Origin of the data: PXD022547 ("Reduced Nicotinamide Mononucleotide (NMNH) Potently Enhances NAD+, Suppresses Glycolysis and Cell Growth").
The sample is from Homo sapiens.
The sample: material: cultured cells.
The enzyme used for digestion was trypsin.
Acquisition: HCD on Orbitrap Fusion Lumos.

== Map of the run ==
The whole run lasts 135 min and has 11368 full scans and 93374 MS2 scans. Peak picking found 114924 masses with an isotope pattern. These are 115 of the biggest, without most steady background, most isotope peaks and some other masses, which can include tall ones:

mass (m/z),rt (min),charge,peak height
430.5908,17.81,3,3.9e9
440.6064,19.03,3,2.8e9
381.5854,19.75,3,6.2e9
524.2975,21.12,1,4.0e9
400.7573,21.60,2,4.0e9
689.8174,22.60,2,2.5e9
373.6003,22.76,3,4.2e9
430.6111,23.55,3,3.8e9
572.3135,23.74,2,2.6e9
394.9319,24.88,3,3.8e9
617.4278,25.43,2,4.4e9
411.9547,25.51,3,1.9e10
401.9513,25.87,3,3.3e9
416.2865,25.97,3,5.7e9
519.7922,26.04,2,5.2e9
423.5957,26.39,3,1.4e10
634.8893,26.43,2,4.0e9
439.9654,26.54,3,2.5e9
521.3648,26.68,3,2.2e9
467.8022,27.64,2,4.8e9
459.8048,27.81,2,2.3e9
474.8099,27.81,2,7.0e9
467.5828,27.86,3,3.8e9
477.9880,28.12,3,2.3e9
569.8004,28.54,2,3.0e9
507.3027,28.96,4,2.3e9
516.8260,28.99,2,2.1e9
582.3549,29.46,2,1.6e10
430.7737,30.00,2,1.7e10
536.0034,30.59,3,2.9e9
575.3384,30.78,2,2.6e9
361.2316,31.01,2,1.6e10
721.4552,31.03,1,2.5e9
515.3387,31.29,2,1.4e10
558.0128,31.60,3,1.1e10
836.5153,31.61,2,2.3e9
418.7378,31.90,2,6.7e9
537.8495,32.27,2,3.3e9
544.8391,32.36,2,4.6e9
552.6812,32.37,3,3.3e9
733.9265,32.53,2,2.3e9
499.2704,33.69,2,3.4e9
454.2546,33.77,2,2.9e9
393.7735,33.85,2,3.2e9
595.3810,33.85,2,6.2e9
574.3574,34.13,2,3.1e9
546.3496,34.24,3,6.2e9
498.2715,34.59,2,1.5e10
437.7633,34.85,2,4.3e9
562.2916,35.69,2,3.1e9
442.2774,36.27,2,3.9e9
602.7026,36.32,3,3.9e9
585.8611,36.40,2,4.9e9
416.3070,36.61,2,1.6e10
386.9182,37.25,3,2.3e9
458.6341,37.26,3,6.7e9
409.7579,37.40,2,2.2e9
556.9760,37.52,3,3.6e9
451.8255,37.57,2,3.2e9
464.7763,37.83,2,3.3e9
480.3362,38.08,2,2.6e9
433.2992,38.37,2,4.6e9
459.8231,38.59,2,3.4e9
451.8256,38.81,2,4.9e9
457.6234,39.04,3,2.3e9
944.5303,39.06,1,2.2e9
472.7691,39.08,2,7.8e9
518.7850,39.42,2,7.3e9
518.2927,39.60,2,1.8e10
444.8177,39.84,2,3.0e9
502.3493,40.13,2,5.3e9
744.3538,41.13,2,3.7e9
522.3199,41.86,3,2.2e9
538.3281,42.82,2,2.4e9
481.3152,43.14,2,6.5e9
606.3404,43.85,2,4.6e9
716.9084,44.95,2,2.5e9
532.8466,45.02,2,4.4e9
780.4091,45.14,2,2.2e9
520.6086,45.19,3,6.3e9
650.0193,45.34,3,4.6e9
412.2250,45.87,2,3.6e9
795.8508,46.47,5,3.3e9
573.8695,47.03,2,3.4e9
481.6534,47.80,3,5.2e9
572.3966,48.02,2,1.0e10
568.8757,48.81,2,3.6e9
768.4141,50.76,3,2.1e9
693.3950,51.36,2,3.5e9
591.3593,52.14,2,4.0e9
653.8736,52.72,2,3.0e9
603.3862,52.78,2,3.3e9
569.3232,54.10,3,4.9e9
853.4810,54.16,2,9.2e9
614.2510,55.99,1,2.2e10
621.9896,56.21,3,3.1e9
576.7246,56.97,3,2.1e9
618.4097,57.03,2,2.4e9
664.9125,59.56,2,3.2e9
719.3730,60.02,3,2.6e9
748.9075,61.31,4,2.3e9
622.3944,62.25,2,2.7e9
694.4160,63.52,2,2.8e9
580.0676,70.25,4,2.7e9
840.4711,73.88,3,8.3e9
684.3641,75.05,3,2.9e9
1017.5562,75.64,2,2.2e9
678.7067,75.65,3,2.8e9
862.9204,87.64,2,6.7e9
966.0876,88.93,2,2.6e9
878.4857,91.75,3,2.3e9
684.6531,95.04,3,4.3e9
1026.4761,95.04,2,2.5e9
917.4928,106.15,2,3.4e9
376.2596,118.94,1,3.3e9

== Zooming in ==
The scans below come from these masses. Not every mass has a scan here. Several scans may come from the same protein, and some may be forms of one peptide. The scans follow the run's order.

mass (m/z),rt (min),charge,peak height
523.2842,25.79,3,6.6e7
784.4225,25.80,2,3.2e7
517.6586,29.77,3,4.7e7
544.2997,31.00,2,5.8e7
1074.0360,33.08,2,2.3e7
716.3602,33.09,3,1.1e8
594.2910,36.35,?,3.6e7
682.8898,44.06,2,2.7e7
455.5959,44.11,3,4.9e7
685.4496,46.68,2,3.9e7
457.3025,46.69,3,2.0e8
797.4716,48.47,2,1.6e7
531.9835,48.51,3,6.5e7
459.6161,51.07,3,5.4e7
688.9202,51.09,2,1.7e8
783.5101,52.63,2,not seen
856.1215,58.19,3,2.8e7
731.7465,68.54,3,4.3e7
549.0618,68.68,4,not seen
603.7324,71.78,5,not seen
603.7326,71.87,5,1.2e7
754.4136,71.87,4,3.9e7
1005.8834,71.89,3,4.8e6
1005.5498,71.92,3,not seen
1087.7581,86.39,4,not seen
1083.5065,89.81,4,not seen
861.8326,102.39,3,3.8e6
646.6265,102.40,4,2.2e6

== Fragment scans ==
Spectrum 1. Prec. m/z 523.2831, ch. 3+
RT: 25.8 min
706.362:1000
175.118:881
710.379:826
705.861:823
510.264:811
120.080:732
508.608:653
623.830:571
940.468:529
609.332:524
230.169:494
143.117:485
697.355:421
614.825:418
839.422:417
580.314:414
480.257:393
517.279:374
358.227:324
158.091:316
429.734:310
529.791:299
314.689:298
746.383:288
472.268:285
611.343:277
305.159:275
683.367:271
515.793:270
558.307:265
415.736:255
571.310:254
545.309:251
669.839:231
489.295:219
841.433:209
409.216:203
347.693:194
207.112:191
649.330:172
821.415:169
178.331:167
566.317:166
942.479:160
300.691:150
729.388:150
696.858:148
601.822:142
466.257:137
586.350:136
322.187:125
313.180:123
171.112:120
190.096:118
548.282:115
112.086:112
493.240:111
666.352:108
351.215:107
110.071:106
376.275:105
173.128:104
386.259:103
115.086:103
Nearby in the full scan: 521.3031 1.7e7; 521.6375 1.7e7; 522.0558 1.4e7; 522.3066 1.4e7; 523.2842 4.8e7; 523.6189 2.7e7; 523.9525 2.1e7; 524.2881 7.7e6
Putative peptide: (+229.16)-GANRTETVTSFR (almost certain, 99%)
Fragment ions:
112.09: immonium R-NH3
120.08: immonium F
158.09: y1-NH3
175.12: y1
230.17: tag ion
305.16: y2-NH3
314.69: b4²⁺
322.19: y2
358.23: b2
409.22: y3
429.73: b6²⁺
472.27: b3
480.26: b7²⁺
493.24: y4-NH3
510.26: y4
517.28: precursor-H2O³⁺
529.79: b8²⁺
571.31: b9-H2O²⁺
580.31: b9²⁺
609.33: y5
611.34: b4-NH3
614.83: b10-H2O²⁺
623.83: b10²⁺
710.38: y6
821.42: y7-H2O
839.42: y7
841.43: b6-NH3
940.47: y8
942.48: b7-NH3

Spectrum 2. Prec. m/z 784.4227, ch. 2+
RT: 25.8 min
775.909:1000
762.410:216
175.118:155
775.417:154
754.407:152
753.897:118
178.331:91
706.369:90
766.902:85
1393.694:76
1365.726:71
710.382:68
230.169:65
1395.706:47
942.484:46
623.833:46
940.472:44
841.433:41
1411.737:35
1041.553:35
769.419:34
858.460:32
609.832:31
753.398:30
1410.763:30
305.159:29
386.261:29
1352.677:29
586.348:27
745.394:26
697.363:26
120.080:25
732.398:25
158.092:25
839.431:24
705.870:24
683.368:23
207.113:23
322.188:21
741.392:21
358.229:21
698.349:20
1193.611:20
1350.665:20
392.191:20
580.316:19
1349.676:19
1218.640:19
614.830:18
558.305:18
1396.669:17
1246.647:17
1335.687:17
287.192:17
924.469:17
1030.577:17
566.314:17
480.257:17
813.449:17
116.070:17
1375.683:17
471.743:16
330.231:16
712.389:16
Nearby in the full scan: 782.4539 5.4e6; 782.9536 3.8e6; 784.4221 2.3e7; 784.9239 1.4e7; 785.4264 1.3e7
The same neutral mass as scan 1, in a different charge state and at about the same time. Shared peaks include that scan's b7²⁺, b9²⁺, b10²⁺, y1, y2, y6, y7 and y8.
Putative peptide: (+229.16)-GANRTETVTSFR (almost certain, 99%)
Fragment ions:
120.08: immonium F
158.09: y1-NH3
175.12: y1
230.17: tag ion
287.19: b1
305.16: y2-NH3
322.19: y2
330.23: a2
358.23: b2
392.19: y3-NH3
471.74: b7-NH3²⁺
480.26: b7²⁺
580.32: b9²⁺
614.83: b10-H2O²⁺
623.83: b10²⁺
697.36: b11²⁺
710.38: y6
712.39: b5-NH3
775.42: precursor-H2O²⁺
775.91: precursor-NH3²⁺
839.43: y7
841.43: b6-NH3
858.46: b6
940.47: y8
942.48: b7-NH3
1041.55: b8-NH3
1246.65: b10

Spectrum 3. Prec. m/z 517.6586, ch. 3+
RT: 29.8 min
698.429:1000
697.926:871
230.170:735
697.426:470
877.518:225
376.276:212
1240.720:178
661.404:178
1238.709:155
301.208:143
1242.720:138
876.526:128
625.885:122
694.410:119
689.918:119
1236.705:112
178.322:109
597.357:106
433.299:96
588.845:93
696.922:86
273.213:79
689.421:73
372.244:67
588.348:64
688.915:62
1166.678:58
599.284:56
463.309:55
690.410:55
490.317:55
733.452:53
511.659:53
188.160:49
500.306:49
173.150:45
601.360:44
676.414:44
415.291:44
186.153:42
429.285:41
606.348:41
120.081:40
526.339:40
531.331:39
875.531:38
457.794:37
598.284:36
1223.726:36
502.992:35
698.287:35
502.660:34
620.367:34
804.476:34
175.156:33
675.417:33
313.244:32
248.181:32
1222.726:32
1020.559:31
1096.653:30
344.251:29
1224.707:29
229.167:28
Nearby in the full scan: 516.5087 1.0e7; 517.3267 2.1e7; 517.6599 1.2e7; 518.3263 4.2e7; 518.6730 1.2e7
Putative peptide: (+229.16)-AAQK(+229.16)GFNK(+229.16) (almost certain, 99%)
Fragment ions:
120.08: immonium F
230.17: tag ion
273.21: a1
301.21: b1
344.25: a2
372.24: b2
376.28: y1
429.29: b4²⁺
457.79: b5²⁺
490.32: y2
500.31: b3
511.66: precursor-H2O³⁺
526.34: y5²⁺
531.33: b6²⁺
588.35: b7²⁺
588.85: b7²⁺ isotope
620.37: y3-NH3
625.89: y7²⁺
694.41: y4

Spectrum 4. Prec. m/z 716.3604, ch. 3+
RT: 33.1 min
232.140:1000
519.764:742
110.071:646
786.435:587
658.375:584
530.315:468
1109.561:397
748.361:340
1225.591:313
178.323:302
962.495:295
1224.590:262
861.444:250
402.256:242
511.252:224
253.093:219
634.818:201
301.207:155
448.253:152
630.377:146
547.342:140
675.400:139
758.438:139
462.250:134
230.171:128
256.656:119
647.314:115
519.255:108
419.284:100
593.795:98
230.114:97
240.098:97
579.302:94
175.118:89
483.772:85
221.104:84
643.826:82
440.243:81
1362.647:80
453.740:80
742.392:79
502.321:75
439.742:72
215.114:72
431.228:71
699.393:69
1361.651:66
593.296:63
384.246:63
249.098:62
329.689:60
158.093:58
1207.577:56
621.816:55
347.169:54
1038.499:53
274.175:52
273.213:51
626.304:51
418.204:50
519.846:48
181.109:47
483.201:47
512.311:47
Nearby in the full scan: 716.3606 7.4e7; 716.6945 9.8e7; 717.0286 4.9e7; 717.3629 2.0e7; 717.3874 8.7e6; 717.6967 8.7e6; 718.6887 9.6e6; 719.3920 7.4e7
Putative peptide: (+229.16)-ATQQQHDFTLTQTADGR (almost certain, 99%)
Fragment ions:
110.07: immonium H
158.09: y1-NH3
175.12: y1
215.11: y2-NH3
230.11: int(TQ)
230.17: tag ion
232.14: y2
253.09: int(HD)
273.21: a1
301.21: b1
347.17: y3
384.25: b2-H2O
402.26: b2
418.20: y4
431.23: y8²⁺
453.74: b6-NH3²⁺
462.25: b6²⁺
502.32: a3
511.25: b7-NH3²⁺
512.31: b3-H2O
519.26: y5
519.76: b7²⁺
530.32: b3
593.30: b8²⁺
630.38: a4
634.82: b9-H2O²⁺
643.83: b9²⁺
647.31: y6
658.38: b4
748.36: y7
758.44: a5
786.44: b5
861.44: y8
962.50: y9
1109.56: y10
1224.59: y11
1225.59: y11 isotope
1361.65: y12
1362.65: y12 isotope

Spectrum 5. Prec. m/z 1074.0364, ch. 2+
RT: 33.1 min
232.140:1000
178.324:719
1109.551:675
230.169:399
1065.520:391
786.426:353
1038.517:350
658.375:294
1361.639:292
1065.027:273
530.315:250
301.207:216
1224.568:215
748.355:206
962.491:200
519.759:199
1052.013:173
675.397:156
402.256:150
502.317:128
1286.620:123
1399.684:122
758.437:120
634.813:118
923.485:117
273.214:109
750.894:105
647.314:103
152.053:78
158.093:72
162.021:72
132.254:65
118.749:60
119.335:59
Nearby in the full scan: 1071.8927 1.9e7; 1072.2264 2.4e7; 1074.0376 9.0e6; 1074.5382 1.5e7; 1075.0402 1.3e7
The same neutral mass as scan 4, in a different charge state and at about the same time. The peaks in common include scan 4's b5, y2, y6, y7, y9, y10, y11 and y12.
Putative peptide: (+229.16)-ATQQQHDFTLTQTADGR (almost certain, 99%)
Fragment ions:
158.09: y1-NH3
230.17: tag ion
232.14: y2
273.21: a1
301.21: b1
402.26: b2
502.32: a3
530.32: b3
634.81: b9-H2O²⁺
647.31: y6
658.38: b4
748.36: y7
750.89: b11²⁺
758.44: a5
786.43: b5
923.49: b6
962.49: y9
1038.52: b7
1065.03: precursor-H2O²⁺
1065.52: precursor-NH3²⁺
1109.55: y10
1224.57: y11
1286.62: b9
1361.64: y12

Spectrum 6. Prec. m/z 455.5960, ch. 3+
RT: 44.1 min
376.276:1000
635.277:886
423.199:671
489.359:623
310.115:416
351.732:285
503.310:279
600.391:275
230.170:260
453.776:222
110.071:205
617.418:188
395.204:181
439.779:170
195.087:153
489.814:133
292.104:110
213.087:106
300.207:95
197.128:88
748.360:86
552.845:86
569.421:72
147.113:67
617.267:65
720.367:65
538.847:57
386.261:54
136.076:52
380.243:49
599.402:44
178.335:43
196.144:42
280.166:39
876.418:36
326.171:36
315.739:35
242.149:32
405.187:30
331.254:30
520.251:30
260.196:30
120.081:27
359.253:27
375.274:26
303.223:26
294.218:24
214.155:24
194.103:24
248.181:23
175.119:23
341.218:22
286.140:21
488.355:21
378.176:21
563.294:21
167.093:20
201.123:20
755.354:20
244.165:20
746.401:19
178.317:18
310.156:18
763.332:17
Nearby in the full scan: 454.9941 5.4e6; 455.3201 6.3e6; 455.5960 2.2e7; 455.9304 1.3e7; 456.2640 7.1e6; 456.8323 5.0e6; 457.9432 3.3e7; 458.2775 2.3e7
Putative peptide: HGDLPDIQIK(+229.16) (almost certain, 99%)
Fragment ions:
110.07: immonium H
167.09: a2
195.09: b2
213.09: int(PD)
214.16: int(IQ-CO)
230.17: tag ion
242.15: int(IQ)
286.14: int(GDL)
292.10: b3-H2O
310.12: b3
326.17: int(DLP)
359.25: y1-NH3
376.28: y1
395.20: a4
405.19: b4-H2O
423.20: b4
489.36: y2
520.25: b5
600.39: y3-NH3
617.27: b6-H2O
617.42: y3
635.28: b6
720.37: a7
748.36: b7
876.42: b8

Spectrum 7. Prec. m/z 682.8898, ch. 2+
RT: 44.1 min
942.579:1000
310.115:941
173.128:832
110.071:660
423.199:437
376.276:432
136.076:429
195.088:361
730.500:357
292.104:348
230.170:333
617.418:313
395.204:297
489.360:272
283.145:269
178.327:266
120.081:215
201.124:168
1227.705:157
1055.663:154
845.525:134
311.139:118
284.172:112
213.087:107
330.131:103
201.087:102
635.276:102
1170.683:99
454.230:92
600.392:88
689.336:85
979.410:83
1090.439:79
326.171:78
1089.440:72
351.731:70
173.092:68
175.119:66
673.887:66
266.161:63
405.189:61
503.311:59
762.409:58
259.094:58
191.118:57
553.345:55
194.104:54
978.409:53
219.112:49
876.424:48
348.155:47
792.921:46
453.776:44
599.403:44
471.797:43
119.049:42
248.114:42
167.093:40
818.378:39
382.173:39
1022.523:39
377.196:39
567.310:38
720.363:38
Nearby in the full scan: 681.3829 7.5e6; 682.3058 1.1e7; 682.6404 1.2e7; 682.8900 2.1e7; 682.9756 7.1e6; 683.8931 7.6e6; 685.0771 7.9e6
The same neutral mass as scan 6, in a different charge state and at about the same time. Shared peaks include that scan's b2, b3, b4, b6, b8, y1, y2 and y3.
Putative peptide: HGDLPDIQIK(+229.16) (almost certain, 99%)
Fragment ions:
110.07: immonium H
167.09: a2
195.09: b2
213.09: int(PD)
230.17: tag ion
292.10: b3-H2O
310.12: b3
326.17: int(DLP)
376.28: y1
395.20: a4
405.19: b4-H2O
423.20: b4
454.23: int(PDIQ)
471.80: y6²⁺
489.36: y2
567.31: int(PDIQI)
599.40: y3-H2O
600.39: y3-NH3
617.42: y3
635.28: b6
673.89: precursor-H2O²⁺
730.50: y4
845.53: y5
876.42: b8
942.58: y6
1055.66: y7
1170.68: y8
1227.71: y9

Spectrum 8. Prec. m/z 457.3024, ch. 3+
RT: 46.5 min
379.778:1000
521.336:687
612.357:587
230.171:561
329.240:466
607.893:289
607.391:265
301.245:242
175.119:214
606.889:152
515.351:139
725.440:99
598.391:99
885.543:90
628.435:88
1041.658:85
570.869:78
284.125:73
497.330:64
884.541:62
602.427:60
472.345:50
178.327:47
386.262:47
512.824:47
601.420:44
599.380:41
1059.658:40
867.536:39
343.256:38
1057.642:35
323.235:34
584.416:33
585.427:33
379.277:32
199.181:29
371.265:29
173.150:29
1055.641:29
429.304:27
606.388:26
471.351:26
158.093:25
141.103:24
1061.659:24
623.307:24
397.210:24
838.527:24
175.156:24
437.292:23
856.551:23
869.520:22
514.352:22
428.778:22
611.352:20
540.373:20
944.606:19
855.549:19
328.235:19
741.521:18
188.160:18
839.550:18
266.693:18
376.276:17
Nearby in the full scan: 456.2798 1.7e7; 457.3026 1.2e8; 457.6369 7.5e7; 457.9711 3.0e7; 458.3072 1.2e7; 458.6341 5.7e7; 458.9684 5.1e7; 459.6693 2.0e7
Putative peptide: (+229.16)-VPADLLK(+229.16)R (almost certain, 99%)
Fragment ions:
158.09: y1-NH3
175.12: y1
230.17: tag ion
266.69: y2²⁺
284.13: int(PAD)
301.25: a1
323.24: y3²⁺
329.24: b1
371.27: y4-NH3²⁺
379.78: y4²⁺
397.21: int(PADL)
428.78: y5-NH3²⁺
437.29: y5²⁺
471.35: int(LK(+229.16))
497.33: b3
512.82: y7-NH3²⁺
515.35: y2-NH3
521.34: y7²⁺
598.39: b7²⁺
612.36: b4
628.44: y3-NH3
725.44: b5
741.52: y4-NH3
838.53: b6
856.55: y5-NH3
944.61: y6
1041.66: y7

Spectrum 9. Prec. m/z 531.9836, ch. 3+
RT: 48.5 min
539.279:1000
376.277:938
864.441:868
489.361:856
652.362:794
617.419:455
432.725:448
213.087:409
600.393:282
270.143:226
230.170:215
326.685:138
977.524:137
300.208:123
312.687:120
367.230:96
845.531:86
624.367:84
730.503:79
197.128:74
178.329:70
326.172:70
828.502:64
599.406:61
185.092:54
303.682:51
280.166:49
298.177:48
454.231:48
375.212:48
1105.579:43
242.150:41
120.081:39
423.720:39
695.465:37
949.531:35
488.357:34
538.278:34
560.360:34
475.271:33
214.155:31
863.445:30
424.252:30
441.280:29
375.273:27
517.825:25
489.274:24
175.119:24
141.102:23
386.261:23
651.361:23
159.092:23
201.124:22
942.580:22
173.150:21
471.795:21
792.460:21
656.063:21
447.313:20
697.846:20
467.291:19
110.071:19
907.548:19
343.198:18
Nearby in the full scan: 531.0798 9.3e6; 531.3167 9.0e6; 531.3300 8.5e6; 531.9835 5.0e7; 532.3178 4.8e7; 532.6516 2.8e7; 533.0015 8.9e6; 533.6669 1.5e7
Relative to scan 6, the neutral mass is about 229.16 Da heavier. The peaks in common include that scan's y1, y2 and y3. Moved by the same mass: scan 6's b2 to 424.25, b3 to 539.28, b4 to 652.36, b6 to 864.44, b7 to 977.52.
Putative peptide: (+229.16)-HGDLPDIQIK(+229.16) (almost certain, 99%)
Fragment ions:
110.07: immonium H
185.09: int(PD-CO)
213.09: int(PD)
214.16: int(IQ-CO)
230.17: tag ion
242.15: int(IQ)
270.14: b3²⁺
326.17: int(DLP)
326.69: b4²⁺
367.23: b1
375.21: b5²⁺
376.28: y1
423.72: b6-H2O²⁺
424.25: b2
432.73: b6²⁺
454.23: int(PDIQ)
471.80: y6²⁺
489.36: y2
539.28: b3
599.41: y3-H2O
600.39: y3-NH3
617.42: y3
624.37: a4
652.36: b4
730.50: y4
828.50: y5-NH3
845.53: y5
864.44: b6
942.58: y6
949.53: a7
977.52: b7
1105.58: b8

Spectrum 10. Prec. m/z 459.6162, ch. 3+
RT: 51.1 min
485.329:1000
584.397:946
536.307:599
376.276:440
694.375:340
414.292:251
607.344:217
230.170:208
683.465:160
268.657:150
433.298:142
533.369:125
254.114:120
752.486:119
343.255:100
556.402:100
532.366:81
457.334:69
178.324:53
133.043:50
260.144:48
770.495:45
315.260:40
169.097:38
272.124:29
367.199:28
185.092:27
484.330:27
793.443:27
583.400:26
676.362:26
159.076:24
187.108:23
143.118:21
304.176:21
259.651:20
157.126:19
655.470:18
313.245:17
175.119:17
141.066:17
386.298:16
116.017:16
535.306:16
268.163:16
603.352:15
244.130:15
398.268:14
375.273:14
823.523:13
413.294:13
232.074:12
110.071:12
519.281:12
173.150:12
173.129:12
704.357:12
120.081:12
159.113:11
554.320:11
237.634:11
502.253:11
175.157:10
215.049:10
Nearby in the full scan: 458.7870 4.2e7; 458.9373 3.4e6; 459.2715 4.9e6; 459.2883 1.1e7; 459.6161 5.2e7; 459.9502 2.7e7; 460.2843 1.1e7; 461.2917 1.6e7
Putative peptide: (+229.16)-LAAVVSAC(+57.02)K(+229.16) (almost certain, 99%)
Fragment ions:
133.04: immonium C(cam)
141.07: int(SA-H2O)
159.08: int(SA)
159.11: int(VS-CO)
169.10: int(VS-H2O)
187.11: int(VS)
230.17: tag ion
232.07: int(AC(+57.02))
260.14: y2-NH3²⁺
268.66: y2²⁺
304.18: y3²⁺
315.26: a1
343.26: b1
376.28: y1
386.30: a2
414.29: b2
457.33: a3
485.33: b3
519.28: y2-NH3
536.31: y2
556.40: a4
584.40: b4
607.34: y3
655.47: a5
676.36: y4-H2O
683.47: b5
694.38: y4
752.49: b6-H2O
770.50: b6
793.44: y5
823.52: b7-H2O

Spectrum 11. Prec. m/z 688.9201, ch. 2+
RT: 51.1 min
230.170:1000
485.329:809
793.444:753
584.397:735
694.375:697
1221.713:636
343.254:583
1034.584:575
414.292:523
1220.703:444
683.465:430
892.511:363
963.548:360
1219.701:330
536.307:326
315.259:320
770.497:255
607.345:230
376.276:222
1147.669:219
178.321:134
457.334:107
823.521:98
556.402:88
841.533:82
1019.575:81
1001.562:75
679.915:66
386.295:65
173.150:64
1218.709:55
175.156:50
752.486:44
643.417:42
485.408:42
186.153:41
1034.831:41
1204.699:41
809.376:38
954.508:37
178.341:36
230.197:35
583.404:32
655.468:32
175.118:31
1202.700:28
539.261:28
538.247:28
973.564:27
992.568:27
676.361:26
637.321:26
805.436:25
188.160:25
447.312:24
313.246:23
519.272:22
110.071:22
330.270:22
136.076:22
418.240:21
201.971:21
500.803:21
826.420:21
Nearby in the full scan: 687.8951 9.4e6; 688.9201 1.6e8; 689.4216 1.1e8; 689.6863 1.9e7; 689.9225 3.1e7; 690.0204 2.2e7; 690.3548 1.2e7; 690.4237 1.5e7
The same neutral mass as scan 10, at another charge and at about the same time. Recurring here: that scan's b4, b5, b6, y1, y2, y3, y4 and y5.
Putative peptide: (+229.16)-LAAVVSAC(+57.02)K(+229.16) (almost certain, 99%)
Fragment ions:
230.17: tag ion
315.26: a1
343.25: b1
376.28: y1
386.30: a2
414.29: b2
457.33: a3
485.33: b3
536.31: y2
556.40: a4
584.40: b4
607.35: y3
655.47: a5
676.36: y4-H2O
679.92: precursor-H2O²⁺
683.47: b5
694.38: y4
752.49: b6-H2O
770.50: b6
793.44: y5
823.52: b7-H2O
841.53: b7
892.51: y6
963.55: y7
973.56: a8
1001.56: b8
1034.58: y8

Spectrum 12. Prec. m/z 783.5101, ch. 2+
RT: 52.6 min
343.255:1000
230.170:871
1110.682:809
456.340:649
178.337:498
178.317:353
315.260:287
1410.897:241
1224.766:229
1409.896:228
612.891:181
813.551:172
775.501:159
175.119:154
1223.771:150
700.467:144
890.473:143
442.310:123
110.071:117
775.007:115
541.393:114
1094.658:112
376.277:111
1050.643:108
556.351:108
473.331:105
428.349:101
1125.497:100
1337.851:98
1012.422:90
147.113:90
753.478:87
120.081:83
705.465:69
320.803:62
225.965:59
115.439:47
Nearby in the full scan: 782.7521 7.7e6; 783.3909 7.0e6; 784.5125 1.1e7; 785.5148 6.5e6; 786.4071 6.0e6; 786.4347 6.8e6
Putative peptide: (+229.16)-LLPAELPAK(+229.16)R (almost certain, 99%)
Fragment ions:
175.12: y1
230.17: tag ion
315.26: a1
343.26: b1
428.35: a2
456.34: b2
700.47: y4
753.48: b5
813.55: y5
1110.68: y8
1223.77: y9

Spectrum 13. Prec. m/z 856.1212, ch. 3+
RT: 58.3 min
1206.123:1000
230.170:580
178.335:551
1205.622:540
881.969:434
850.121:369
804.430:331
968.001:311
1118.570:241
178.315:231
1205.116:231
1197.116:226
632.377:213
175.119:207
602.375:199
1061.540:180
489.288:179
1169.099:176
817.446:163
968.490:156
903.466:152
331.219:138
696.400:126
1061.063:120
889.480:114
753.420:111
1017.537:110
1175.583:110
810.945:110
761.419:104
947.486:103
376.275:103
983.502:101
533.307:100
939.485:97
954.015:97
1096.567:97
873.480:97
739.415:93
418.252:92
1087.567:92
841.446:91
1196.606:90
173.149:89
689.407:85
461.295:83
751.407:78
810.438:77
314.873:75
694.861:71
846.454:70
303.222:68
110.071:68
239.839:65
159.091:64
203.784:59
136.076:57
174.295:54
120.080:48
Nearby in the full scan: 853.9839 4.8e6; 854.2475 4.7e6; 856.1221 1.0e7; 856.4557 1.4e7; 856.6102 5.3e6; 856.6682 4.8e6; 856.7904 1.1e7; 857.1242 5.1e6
Putative peptide: (+229.16)-TSALSDETK(+229.16)NNWEVSALSR (almost certain, 99%)
Fragment ions:
159.09: immonium W
175.12: y1
230.17: tag ion
303.22: a1
331.22: b1
418.25: b2
461.30: a3
489.29: b3
533.31: y5
602.38: b4
632.38: y6
689.41: b5
696.40: b9²⁺
753.42: b10²⁺
761.42: y7
804.43: b6
810.44: b11²⁺
810.95: b11²⁺ isotope
817.45: y12²⁺
850.12: precursor-H2O³⁺
881.97: y13²⁺
903.47: b12²⁺
939.49: y14²⁺
947.49: y8
968.00: b13²⁺
1017.54: b14²⁺
1061.06: b15²⁺
1061.54: y9
1087.57: b16-H2O²⁺
1096.57: b16²⁺
1118.57: y18²⁺
1175.58: y10

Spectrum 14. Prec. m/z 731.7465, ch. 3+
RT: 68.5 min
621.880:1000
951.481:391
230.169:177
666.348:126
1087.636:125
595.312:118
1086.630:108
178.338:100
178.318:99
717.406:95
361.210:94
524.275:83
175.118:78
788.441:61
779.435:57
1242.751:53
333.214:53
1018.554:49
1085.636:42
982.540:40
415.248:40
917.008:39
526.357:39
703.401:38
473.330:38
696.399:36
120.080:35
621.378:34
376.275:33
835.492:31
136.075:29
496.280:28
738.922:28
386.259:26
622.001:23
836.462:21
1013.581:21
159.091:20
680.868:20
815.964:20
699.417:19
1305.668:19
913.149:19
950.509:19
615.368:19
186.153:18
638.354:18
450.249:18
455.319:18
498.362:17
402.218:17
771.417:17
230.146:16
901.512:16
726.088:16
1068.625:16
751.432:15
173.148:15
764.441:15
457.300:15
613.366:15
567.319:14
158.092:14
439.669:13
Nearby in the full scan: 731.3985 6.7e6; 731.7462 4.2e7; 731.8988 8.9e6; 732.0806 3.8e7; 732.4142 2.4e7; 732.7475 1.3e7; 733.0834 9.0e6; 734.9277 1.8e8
Putative peptide: (+229.16)-MYAALGDPK(+229.16)APGLGAFR (almost certain, 99%)
Fragment ions:
120.08: immonium F
136.08: immonium Y
158.09: y1-NH3
175.12: y1
230.17: tag ion
333.21: a1
361.21: b1
450.25: y4
455.32: int(PK(+229.16))
496.28: a2
524.28: b2
526.36: int(PK(+229.16)A)
567.32: a3
595.31: b3
613.37: y10-NH3²⁺
621.88: y10²⁺
638.35: a4
666.35: b4
703.40: b9²⁺
717.41: y7
738.92: b10²⁺
764.44: y13²⁺
771.42: y8-NH3
779.44: b5
788.44: y8
815.96: b12²⁺
835.49: y15²⁺
836.46: b6
917.01: y16²⁺
951.48: b7
1242.75: y10

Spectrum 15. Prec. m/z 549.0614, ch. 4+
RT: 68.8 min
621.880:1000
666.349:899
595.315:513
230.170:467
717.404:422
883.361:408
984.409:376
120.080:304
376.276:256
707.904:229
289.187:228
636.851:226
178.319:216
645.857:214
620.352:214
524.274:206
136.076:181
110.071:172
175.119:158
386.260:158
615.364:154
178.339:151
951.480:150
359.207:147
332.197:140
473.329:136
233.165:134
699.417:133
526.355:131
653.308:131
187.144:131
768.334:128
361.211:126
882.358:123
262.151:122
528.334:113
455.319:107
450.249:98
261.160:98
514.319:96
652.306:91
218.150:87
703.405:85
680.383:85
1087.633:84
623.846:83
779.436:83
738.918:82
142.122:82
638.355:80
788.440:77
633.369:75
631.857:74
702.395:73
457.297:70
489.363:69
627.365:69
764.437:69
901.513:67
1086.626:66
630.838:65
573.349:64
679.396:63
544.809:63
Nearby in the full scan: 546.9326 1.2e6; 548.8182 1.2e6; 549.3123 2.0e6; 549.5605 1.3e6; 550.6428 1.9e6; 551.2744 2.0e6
The same neutral mass as scan 14, in a different charge state and at about the same time. Recurring here: that scan's b7, b9²⁺, b10²⁺, y1, y4, y7, y8 and y10²⁺.
Putative peptide: (+229.16)-MYAALGDPK(+229.16)APGLGAFR (almost certain, 99%)
Fragment ions:
120.08: immonium F
136.08: immonium Y
175.12: y1
230.17: tag ion
359.21: y7²⁺
361.21: b1
450.25: y4
455.32: int(PK(+229.16))
524.27: b2
526.36: int(PK(+229.16)A)
544.81: precursor-NH3⁴⁺
573.35: y9²⁺
595.32: b3
620.35: y6
621.88: y10²⁺
627.37: int(GDPK(+229.16))
638.36: a4
666.35: b4
679.40: y11²⁺
703.41: b9²⁺
707.90: y12²⁺
717.40: y7
738.92: b10²⁺
779.44: b5
788.44: y8
951.48: b7

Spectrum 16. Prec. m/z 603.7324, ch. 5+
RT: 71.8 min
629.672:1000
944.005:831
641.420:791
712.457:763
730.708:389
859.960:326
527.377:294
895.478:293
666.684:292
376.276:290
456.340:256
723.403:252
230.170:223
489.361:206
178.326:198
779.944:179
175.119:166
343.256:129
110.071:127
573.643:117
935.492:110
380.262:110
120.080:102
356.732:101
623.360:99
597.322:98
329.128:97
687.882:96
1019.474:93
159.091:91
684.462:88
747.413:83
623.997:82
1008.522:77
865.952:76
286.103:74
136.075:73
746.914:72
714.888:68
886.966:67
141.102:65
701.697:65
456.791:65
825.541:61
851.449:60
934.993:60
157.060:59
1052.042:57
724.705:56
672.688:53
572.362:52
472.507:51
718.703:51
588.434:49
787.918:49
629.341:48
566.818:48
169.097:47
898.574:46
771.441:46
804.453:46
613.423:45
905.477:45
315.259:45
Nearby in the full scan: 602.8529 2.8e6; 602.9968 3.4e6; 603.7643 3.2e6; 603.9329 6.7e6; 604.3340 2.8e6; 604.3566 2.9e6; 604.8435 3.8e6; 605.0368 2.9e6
Putative peptide: (+229.16)-IIANALSSEPAC(+57.02)LAEIEEDK(+229.16)ARR (almost certain, 99%)
Fragment ions:
141.10: int(PA-CO)
169.10: int(PA)
175.12: y1
230.17: tag ion
315.26: a1
329.13: int(PAC(+57.02))
343.26: b1
380.26: y4²⁺
456.34: b2
527.38: b3
566.82: y7²⁺
573.64: y12³⁺
597.32: y13³⁺
613.42: a4
623.36: y8²⁺
629.67: y14³⁺
641.42: b4
672.69: y15³⁺
684.46: a5
687.88: y9²⁺
701.70: y16³⁺
712.46: b5
714.89: y10-NH3²⁺
723.40: y10²⁺
730.71: y17³⁺
779.94: y11²⁺
825.54: b6
851.45: y12-NH3²⁺
859.96: y12²⁺
886.97: y13-NH3²⁺
895.48: y13²⁺
934.99: y14-H2O²⁺
935.49: y14-NH3²⁺
944.01: y14²⁺
1008.52: y15²⁺
1052.04: y16²⁺

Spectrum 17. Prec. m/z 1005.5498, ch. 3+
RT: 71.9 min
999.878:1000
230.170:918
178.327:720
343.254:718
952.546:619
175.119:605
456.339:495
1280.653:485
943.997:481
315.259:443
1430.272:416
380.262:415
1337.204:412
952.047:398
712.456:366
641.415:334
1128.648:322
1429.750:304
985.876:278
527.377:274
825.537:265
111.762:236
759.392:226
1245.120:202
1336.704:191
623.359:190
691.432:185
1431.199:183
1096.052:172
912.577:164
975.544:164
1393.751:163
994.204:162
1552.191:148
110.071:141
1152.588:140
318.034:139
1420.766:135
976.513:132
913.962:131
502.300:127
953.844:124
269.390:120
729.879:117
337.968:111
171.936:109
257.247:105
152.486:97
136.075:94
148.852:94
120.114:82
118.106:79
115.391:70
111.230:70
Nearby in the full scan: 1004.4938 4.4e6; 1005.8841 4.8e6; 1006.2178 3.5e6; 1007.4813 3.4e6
Same neutral mass as scan 16, in a different charge state and at about the same time. Shared peaks include scan 16's b3, b4, b5, b6, y1, y4²⁺, y8²⁺ and y14²⁺.
Putative peptide: (+229.16)-IIANALSSEPAC(+57.02)LAEIEEDK(+229.16)ARR (almost certain, 99%)
Fragment ions:
175.12: y1
230.17: tag ion
315.26: a1
343.25: b1
380.26: y4²⁺
456.34: b2
502.30: y6²⁺
527.38: b3
623.36: y8²⁺
641.42: b4
712.46: b5
825.54: b6
912.58: b7
944.00: y14²⁺
999.88: precursor-NH3³⁺
1128.65: b9
1336.70: y22²⁺
1337.20: y22²⁺ isotope
1420.77: b22²⁺

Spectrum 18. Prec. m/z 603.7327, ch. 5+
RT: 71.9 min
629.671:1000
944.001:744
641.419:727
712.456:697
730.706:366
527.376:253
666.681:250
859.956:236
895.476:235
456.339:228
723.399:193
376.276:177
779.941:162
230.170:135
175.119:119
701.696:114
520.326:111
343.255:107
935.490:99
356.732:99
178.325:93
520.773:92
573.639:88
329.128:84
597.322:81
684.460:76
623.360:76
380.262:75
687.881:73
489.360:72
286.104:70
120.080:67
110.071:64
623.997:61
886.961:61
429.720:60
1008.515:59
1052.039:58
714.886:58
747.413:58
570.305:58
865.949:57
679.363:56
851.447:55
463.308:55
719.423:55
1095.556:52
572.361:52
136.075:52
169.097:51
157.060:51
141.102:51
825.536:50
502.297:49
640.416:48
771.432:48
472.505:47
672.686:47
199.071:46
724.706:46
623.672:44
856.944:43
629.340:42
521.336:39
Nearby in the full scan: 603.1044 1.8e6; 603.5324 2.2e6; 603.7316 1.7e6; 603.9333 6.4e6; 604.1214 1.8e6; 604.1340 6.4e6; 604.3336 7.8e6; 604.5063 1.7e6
The same neutral mass as scan 17, at another charge and at about the same time. The peaks in common include that scan's b4, b5, b6, y1, y4²⁺, y6²⁺, y8²⁺ and y14²⁺.
Putative peptide: (+229.16)-IIANALSSEPAC(+57.02)LAEIEEDK(+229.16)ARR (almost certain, 99%)
Fragment ions:
141.10: int(PA-CO)
169.10: int(PA)
175.12: y1
230.17: tag ion
329.13: int(PAC(+57.02))
343.26: b1
380.26: y4²⁺
456.34: b2
502.30: y6²⁺
527.38: b3
573.64: y12³⁺
597.32: y13³⁺
623.36: y8²⁺
629.67: y14³⁺
641.42: b4
672.69: y15³⁺
679.36: y9-NH3²⁺
684.46: a5
687.88: y9²⁺
701.70: y16³⁺
712.46: b5
714.89: y10-NH3²⁺
723.40: y10²⁺
730.71: y17³⁺
771.43: y11-NH3²⁺
779.94: y11²⁺
825.54: b6
851.45: y12-NH3²⁺
859.96: y12²⁺
886.96: y13-NH3²⁺
895.48: y13²⁺
935.49: y14-NH3²⁺
944.00: y14²⁺
1008.52: y15²⁺
1052.04: y16²⁺
1095.56: y17²⁺

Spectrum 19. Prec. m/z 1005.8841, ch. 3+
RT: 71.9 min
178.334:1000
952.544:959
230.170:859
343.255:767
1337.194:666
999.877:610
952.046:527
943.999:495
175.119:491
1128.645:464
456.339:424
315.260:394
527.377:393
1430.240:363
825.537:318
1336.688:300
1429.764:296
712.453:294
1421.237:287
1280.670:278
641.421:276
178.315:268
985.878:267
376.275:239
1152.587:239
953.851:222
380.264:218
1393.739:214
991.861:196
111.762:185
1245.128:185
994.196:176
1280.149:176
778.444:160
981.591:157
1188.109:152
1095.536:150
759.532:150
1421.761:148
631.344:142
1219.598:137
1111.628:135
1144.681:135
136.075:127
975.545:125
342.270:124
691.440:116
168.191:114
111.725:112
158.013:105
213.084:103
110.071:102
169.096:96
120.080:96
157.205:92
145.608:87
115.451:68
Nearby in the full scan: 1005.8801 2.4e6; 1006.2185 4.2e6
Putative peptide: (+229.16)-IIANALSSEPAC(+57.02)LAEIEEDK(+229.16)ARR selected as M+1 (highly likely, 90%)
Fragment ions:
175.12: y1
230.17: tag ion
315.26: a1
343.26: b1
380.26: y4²⁺
456.34: b2
527.38: b3
641.42: b4
712.45: b5
825.54: b6
944.00: y14²⁺
981.59: b8-H2O
999.88: precursor-NH3³⁺
1095.54: y17²⁺
1111.63: b9-NH3
1128.65: b9
1280.15: y21²⁺
1336.69: y22²⁺
1337.19: y22²⁺ isotope

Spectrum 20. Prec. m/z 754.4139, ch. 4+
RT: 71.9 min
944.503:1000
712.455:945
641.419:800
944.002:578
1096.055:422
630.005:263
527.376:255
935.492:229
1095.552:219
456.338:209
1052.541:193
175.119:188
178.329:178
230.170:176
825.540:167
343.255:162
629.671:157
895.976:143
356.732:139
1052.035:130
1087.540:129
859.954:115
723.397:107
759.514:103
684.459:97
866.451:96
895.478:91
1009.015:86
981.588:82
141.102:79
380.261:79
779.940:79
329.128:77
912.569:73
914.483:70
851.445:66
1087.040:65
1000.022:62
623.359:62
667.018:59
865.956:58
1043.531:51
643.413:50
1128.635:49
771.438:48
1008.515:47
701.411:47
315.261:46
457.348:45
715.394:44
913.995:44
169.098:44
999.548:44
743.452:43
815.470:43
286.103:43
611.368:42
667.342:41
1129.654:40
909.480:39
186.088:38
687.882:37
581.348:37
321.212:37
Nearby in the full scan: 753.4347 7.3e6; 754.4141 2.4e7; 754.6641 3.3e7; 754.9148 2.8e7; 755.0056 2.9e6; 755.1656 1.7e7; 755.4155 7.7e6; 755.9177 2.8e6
Same neutral mass as scan 18, at another charge and at about the same time. The peaks in common include scan 18's y11²⁺, y12²⁺, y13²⁺, y14²⁺, y14³⁺, y15²⁺, y16²⁺ and y17²⁺.
Putative peptide: (+229.16)-IIANALSSEPAC(+57.02)LAEIEEDK(+229.16)ARR (almost certain, 99%)
Fragment ions:
141.10: int(PA-CO)
169.10: int(PA)
175.12: y1
186.09: int(AN)
230.17: tag ion
315.26: a1
329.13: int(PAC(+57.02))
343.26: b1
380.26: y4²⁺
456.34: b2
527.38: b3
623.36: y8²⁺
629.67: y14³⁺
630.01: y14³⁺ isotope
641.42: b4
684.46: a5
687.88: y9²⁺
712.46: b5
723.40: y10²⁺
759.51: y4
779.94: y11²⁺
825.54: b6
851.45: y12-NH3²⁺
859.95: y12²⁺
895.48: y13²⁺
895.98: y13²⁺ isotope
912.57: b7
935.49: y14-NH3²⁺
944.00: y14²⁺
944.50: y14²⁺ isotope
981.59: b8-H2O
1008.52: y15²⁺
1009.02: y15²⁺ isotope
1043.53: y16-NH3²⁺
1052.04: y16²⁺
1052.54: y16²⁺ isotope
1087.04: y17-NH3²⁺
1087.54: y17-NH3²⁺ isotope
1095.55: y17²⁺
1096.06: y17²⁺ isotope
1128.64: b9

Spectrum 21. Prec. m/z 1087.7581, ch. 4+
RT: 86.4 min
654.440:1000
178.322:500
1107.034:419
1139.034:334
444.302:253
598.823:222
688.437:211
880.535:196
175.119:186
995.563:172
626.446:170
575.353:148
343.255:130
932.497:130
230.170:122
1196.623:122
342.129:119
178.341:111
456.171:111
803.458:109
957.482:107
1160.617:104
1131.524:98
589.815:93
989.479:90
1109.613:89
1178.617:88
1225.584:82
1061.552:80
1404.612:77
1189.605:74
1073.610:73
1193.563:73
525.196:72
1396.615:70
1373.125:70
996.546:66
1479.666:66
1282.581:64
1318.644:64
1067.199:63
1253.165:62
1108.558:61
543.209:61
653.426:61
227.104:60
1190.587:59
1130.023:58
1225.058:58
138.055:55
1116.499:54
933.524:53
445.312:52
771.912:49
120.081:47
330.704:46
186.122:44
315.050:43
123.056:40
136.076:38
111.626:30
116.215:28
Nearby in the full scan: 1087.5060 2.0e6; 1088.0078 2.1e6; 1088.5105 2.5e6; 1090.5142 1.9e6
Putative peptide: (+229.16)-LTPLPEDNSMNVDQDGDPSDRM(+15.99)EVQEQEEDISSLIR selected as M+1 (almost certain, 98%)
Fragment ions:
175.12: y1
227.10: int(PE)
230.17: tag ion
342.13: int(PED)
343.26: b1
444.30: b2
456.17: int(PEDN)
543.21: int(PEDNS)
575.35: y5
626.45: a4
654.44: b4
688.44: y6
803.46: y7
880.54: b6
932.50: y8
957.48: y16-CH4SO²⁺
989.48: y16²⁺
995.56: b7
1061.55: y9
1107.03: y19-CH4SO²⁺
1109.61: b8
1130.02: y19-H2O²⁺
1139.03: y19²⁺
1178.62: b9-H2O
1189.61: y10
1196.62: b9
1225.06: y21²⁺
1282.58: y22²⁺
1318.64: y11

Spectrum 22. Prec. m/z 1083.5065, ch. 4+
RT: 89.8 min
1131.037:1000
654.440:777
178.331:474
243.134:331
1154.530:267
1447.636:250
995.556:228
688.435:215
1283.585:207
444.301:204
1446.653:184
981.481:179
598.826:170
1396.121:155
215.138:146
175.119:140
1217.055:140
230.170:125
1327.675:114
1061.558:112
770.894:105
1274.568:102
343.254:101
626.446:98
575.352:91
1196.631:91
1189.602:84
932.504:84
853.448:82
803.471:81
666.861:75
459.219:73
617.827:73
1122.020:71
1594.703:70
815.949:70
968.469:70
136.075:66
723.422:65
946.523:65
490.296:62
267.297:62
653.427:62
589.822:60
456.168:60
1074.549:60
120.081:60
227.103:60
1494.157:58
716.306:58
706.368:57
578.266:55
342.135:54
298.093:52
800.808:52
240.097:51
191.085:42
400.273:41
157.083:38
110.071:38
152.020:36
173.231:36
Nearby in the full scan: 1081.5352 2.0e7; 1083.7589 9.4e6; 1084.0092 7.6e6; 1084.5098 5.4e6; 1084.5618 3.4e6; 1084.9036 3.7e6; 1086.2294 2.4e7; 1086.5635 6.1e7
Putative peptide: (+229.16)-LTPLPEDNSMNVDQDGDPSDRMEVQEQEEDISSLIR (almost certain, 99%)
Fragment ions:
175.12: y1
227.10: int(PE)
230.17: tag ion
343.25: b1
444.30: b2
575.35: y5
626.45: a4
654.44: b4
688.44: y6
716.31: int(PSDRME)
803.47: y7
932.50: y8
981.48: y16²⁺
995.56: b7
1061.56: y9
1122.02: y19-H2O²⁺
1131.04: y19²⁺
1189.60: y10
1196.63: b9
1217.06: y21²⁺
1274.57: y22²⁺
1327.68: b10
1396.12: y24²⁺
1494.16: y26-NH3²⁺

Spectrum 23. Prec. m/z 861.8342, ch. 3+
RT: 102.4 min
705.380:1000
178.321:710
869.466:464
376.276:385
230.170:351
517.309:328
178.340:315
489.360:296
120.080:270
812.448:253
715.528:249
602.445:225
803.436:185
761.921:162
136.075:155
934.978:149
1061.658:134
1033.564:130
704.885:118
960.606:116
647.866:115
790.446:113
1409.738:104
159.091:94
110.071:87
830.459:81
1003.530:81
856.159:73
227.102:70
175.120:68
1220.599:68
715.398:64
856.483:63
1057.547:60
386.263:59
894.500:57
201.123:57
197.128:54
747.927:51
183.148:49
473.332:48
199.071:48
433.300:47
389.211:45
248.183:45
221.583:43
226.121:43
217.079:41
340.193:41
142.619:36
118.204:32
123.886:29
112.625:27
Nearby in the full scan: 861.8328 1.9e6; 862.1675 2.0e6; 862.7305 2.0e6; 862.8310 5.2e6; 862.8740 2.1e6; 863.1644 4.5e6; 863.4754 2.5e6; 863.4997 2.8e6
Putative peptide: (+229.16)-MK(+229.16)LSDFNDITNMLLLK(+229.16) (almost certain, 99%)
Fragment ions:
120.08: immonium F
201.12: int(LS)
230.17: tag ion
376.28: y1
489.36: y2
517.31: b5²⁺
602.45: y3
647.87: b7²⁺
705.38: b8²⁺
715.53: y4
761.92: b9²⁺
803.44: b10-H2O²⁺
812.45: b10²⁺
856.16: precursor-NH3³⁺
869.47: b11²⁺
934.98: b12²⁺
960.61: y6
1061.66: y7
1409.74: b8

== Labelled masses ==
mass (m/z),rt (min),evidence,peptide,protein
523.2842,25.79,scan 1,(+229.16)-GANRTETVTSFR,PRKDC
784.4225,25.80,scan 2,(+229.16)-GANRTETVTSFR,PRKDC
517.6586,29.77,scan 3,(+229.16)-AAQK(+229.16)GFNK(+229.16),PRKDC
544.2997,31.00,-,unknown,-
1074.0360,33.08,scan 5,(+229.16)-ATQQQHDFTLTQTADGR,PRKDC
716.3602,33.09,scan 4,(+229.16)-ATQQQHDFTLTQTADGR,PRKDC
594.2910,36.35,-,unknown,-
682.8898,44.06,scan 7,HGDLPDIQIK(+229.16),PRKDC
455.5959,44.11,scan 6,HGDLPDIQIK(+229.16),PRKDC
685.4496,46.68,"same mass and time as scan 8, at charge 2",(+229.16)-VPADLLK(+229.16)R,PRKDC
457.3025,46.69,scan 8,(+229.16)-VPADLLK(+229.16)R,PRKDC
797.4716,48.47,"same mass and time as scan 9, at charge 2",(+229.16)-HGDLPDIQIK(+229.16),PRKDC
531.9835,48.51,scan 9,(+229.16)-HGDLPDIQIK(+229.16),PRKDC
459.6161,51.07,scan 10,(+229.16)-LAAVVSAC(+57.02)K(+229.16),PRKDC
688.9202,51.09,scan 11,(+229.16)-LAAVVSAC(+57.02)K(+229.16),PRKDC
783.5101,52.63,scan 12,(+229.16)-LLPAELPAK(+229.16)R,PRKDC
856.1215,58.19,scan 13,(+229.16)-TSALSDETK(+229.16)NNWEVSALSR,PRKDC
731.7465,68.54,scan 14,(+229.16)-MYAALGDPK(+229.16)APGLGAFR,PRKDC
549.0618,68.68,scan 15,(+229.16)-MYAALGDPK(+229.16)APGLGAFR,PRKDC
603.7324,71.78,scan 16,(+229.16)-IIANALSSEPAC(+57.02)LAEIEEDK(+229.16)ARR,PRKDC
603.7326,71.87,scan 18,(+229.16)-IIANALSSEPAC(+57.02)LAEIEEDK(+229.16)ARR,PRKDC
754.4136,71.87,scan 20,(+229.16)-IIANALSSEPAC(+57.02)LAEIEEDK(+229.16)ARR,PRKDC
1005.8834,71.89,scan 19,(+229.16)-IIANALSSEPAC(+57.02)LAEIEEDK(+229.16)ARR selected as M+1,PRKDC
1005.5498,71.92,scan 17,(+229.16)-IIANALSSEPAC(+57.02)LAEIEEDK(+229.16)ARR,PRKDC
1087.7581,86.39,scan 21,(+229.16)-LTPLPEDNSMNVDQDGDPSDRM(+15.99)EVQEQEEDISSLIR selected as M+1,PRKDC
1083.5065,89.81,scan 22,(+229.16)-LTPLPEDNSMNVDQDGDPSDRMEVQEQEEDISSLIR,PRKDC
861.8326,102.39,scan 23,(+229.16)-MK(+229.16)LSDFNDITNMLLLK(+229.16),PRKDC
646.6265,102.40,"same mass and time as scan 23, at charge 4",(+229.16)-MK(+229.16)LSDFNDITNMLLLK(+229.16),PRKDC

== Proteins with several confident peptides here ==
- Scans 1, 2, 3, 4, 5, 6, 7, 8, 9, 10, 11, 12, 13, 14, 15, 16, 17, 18, 19, 20, 21, 22 and 23: 12 peptides of DNA-dependent protein kinase catalytic subunit (PRKDC, P78527). These scans cover residues 802-828, 1448-1456, 2637-2653, 2777-2786, 2900-2909, 3197-3232, 3336-3358, 3613-3629, 3654-3669, 3861-3872 and 3878-3885 of its 4128 residues.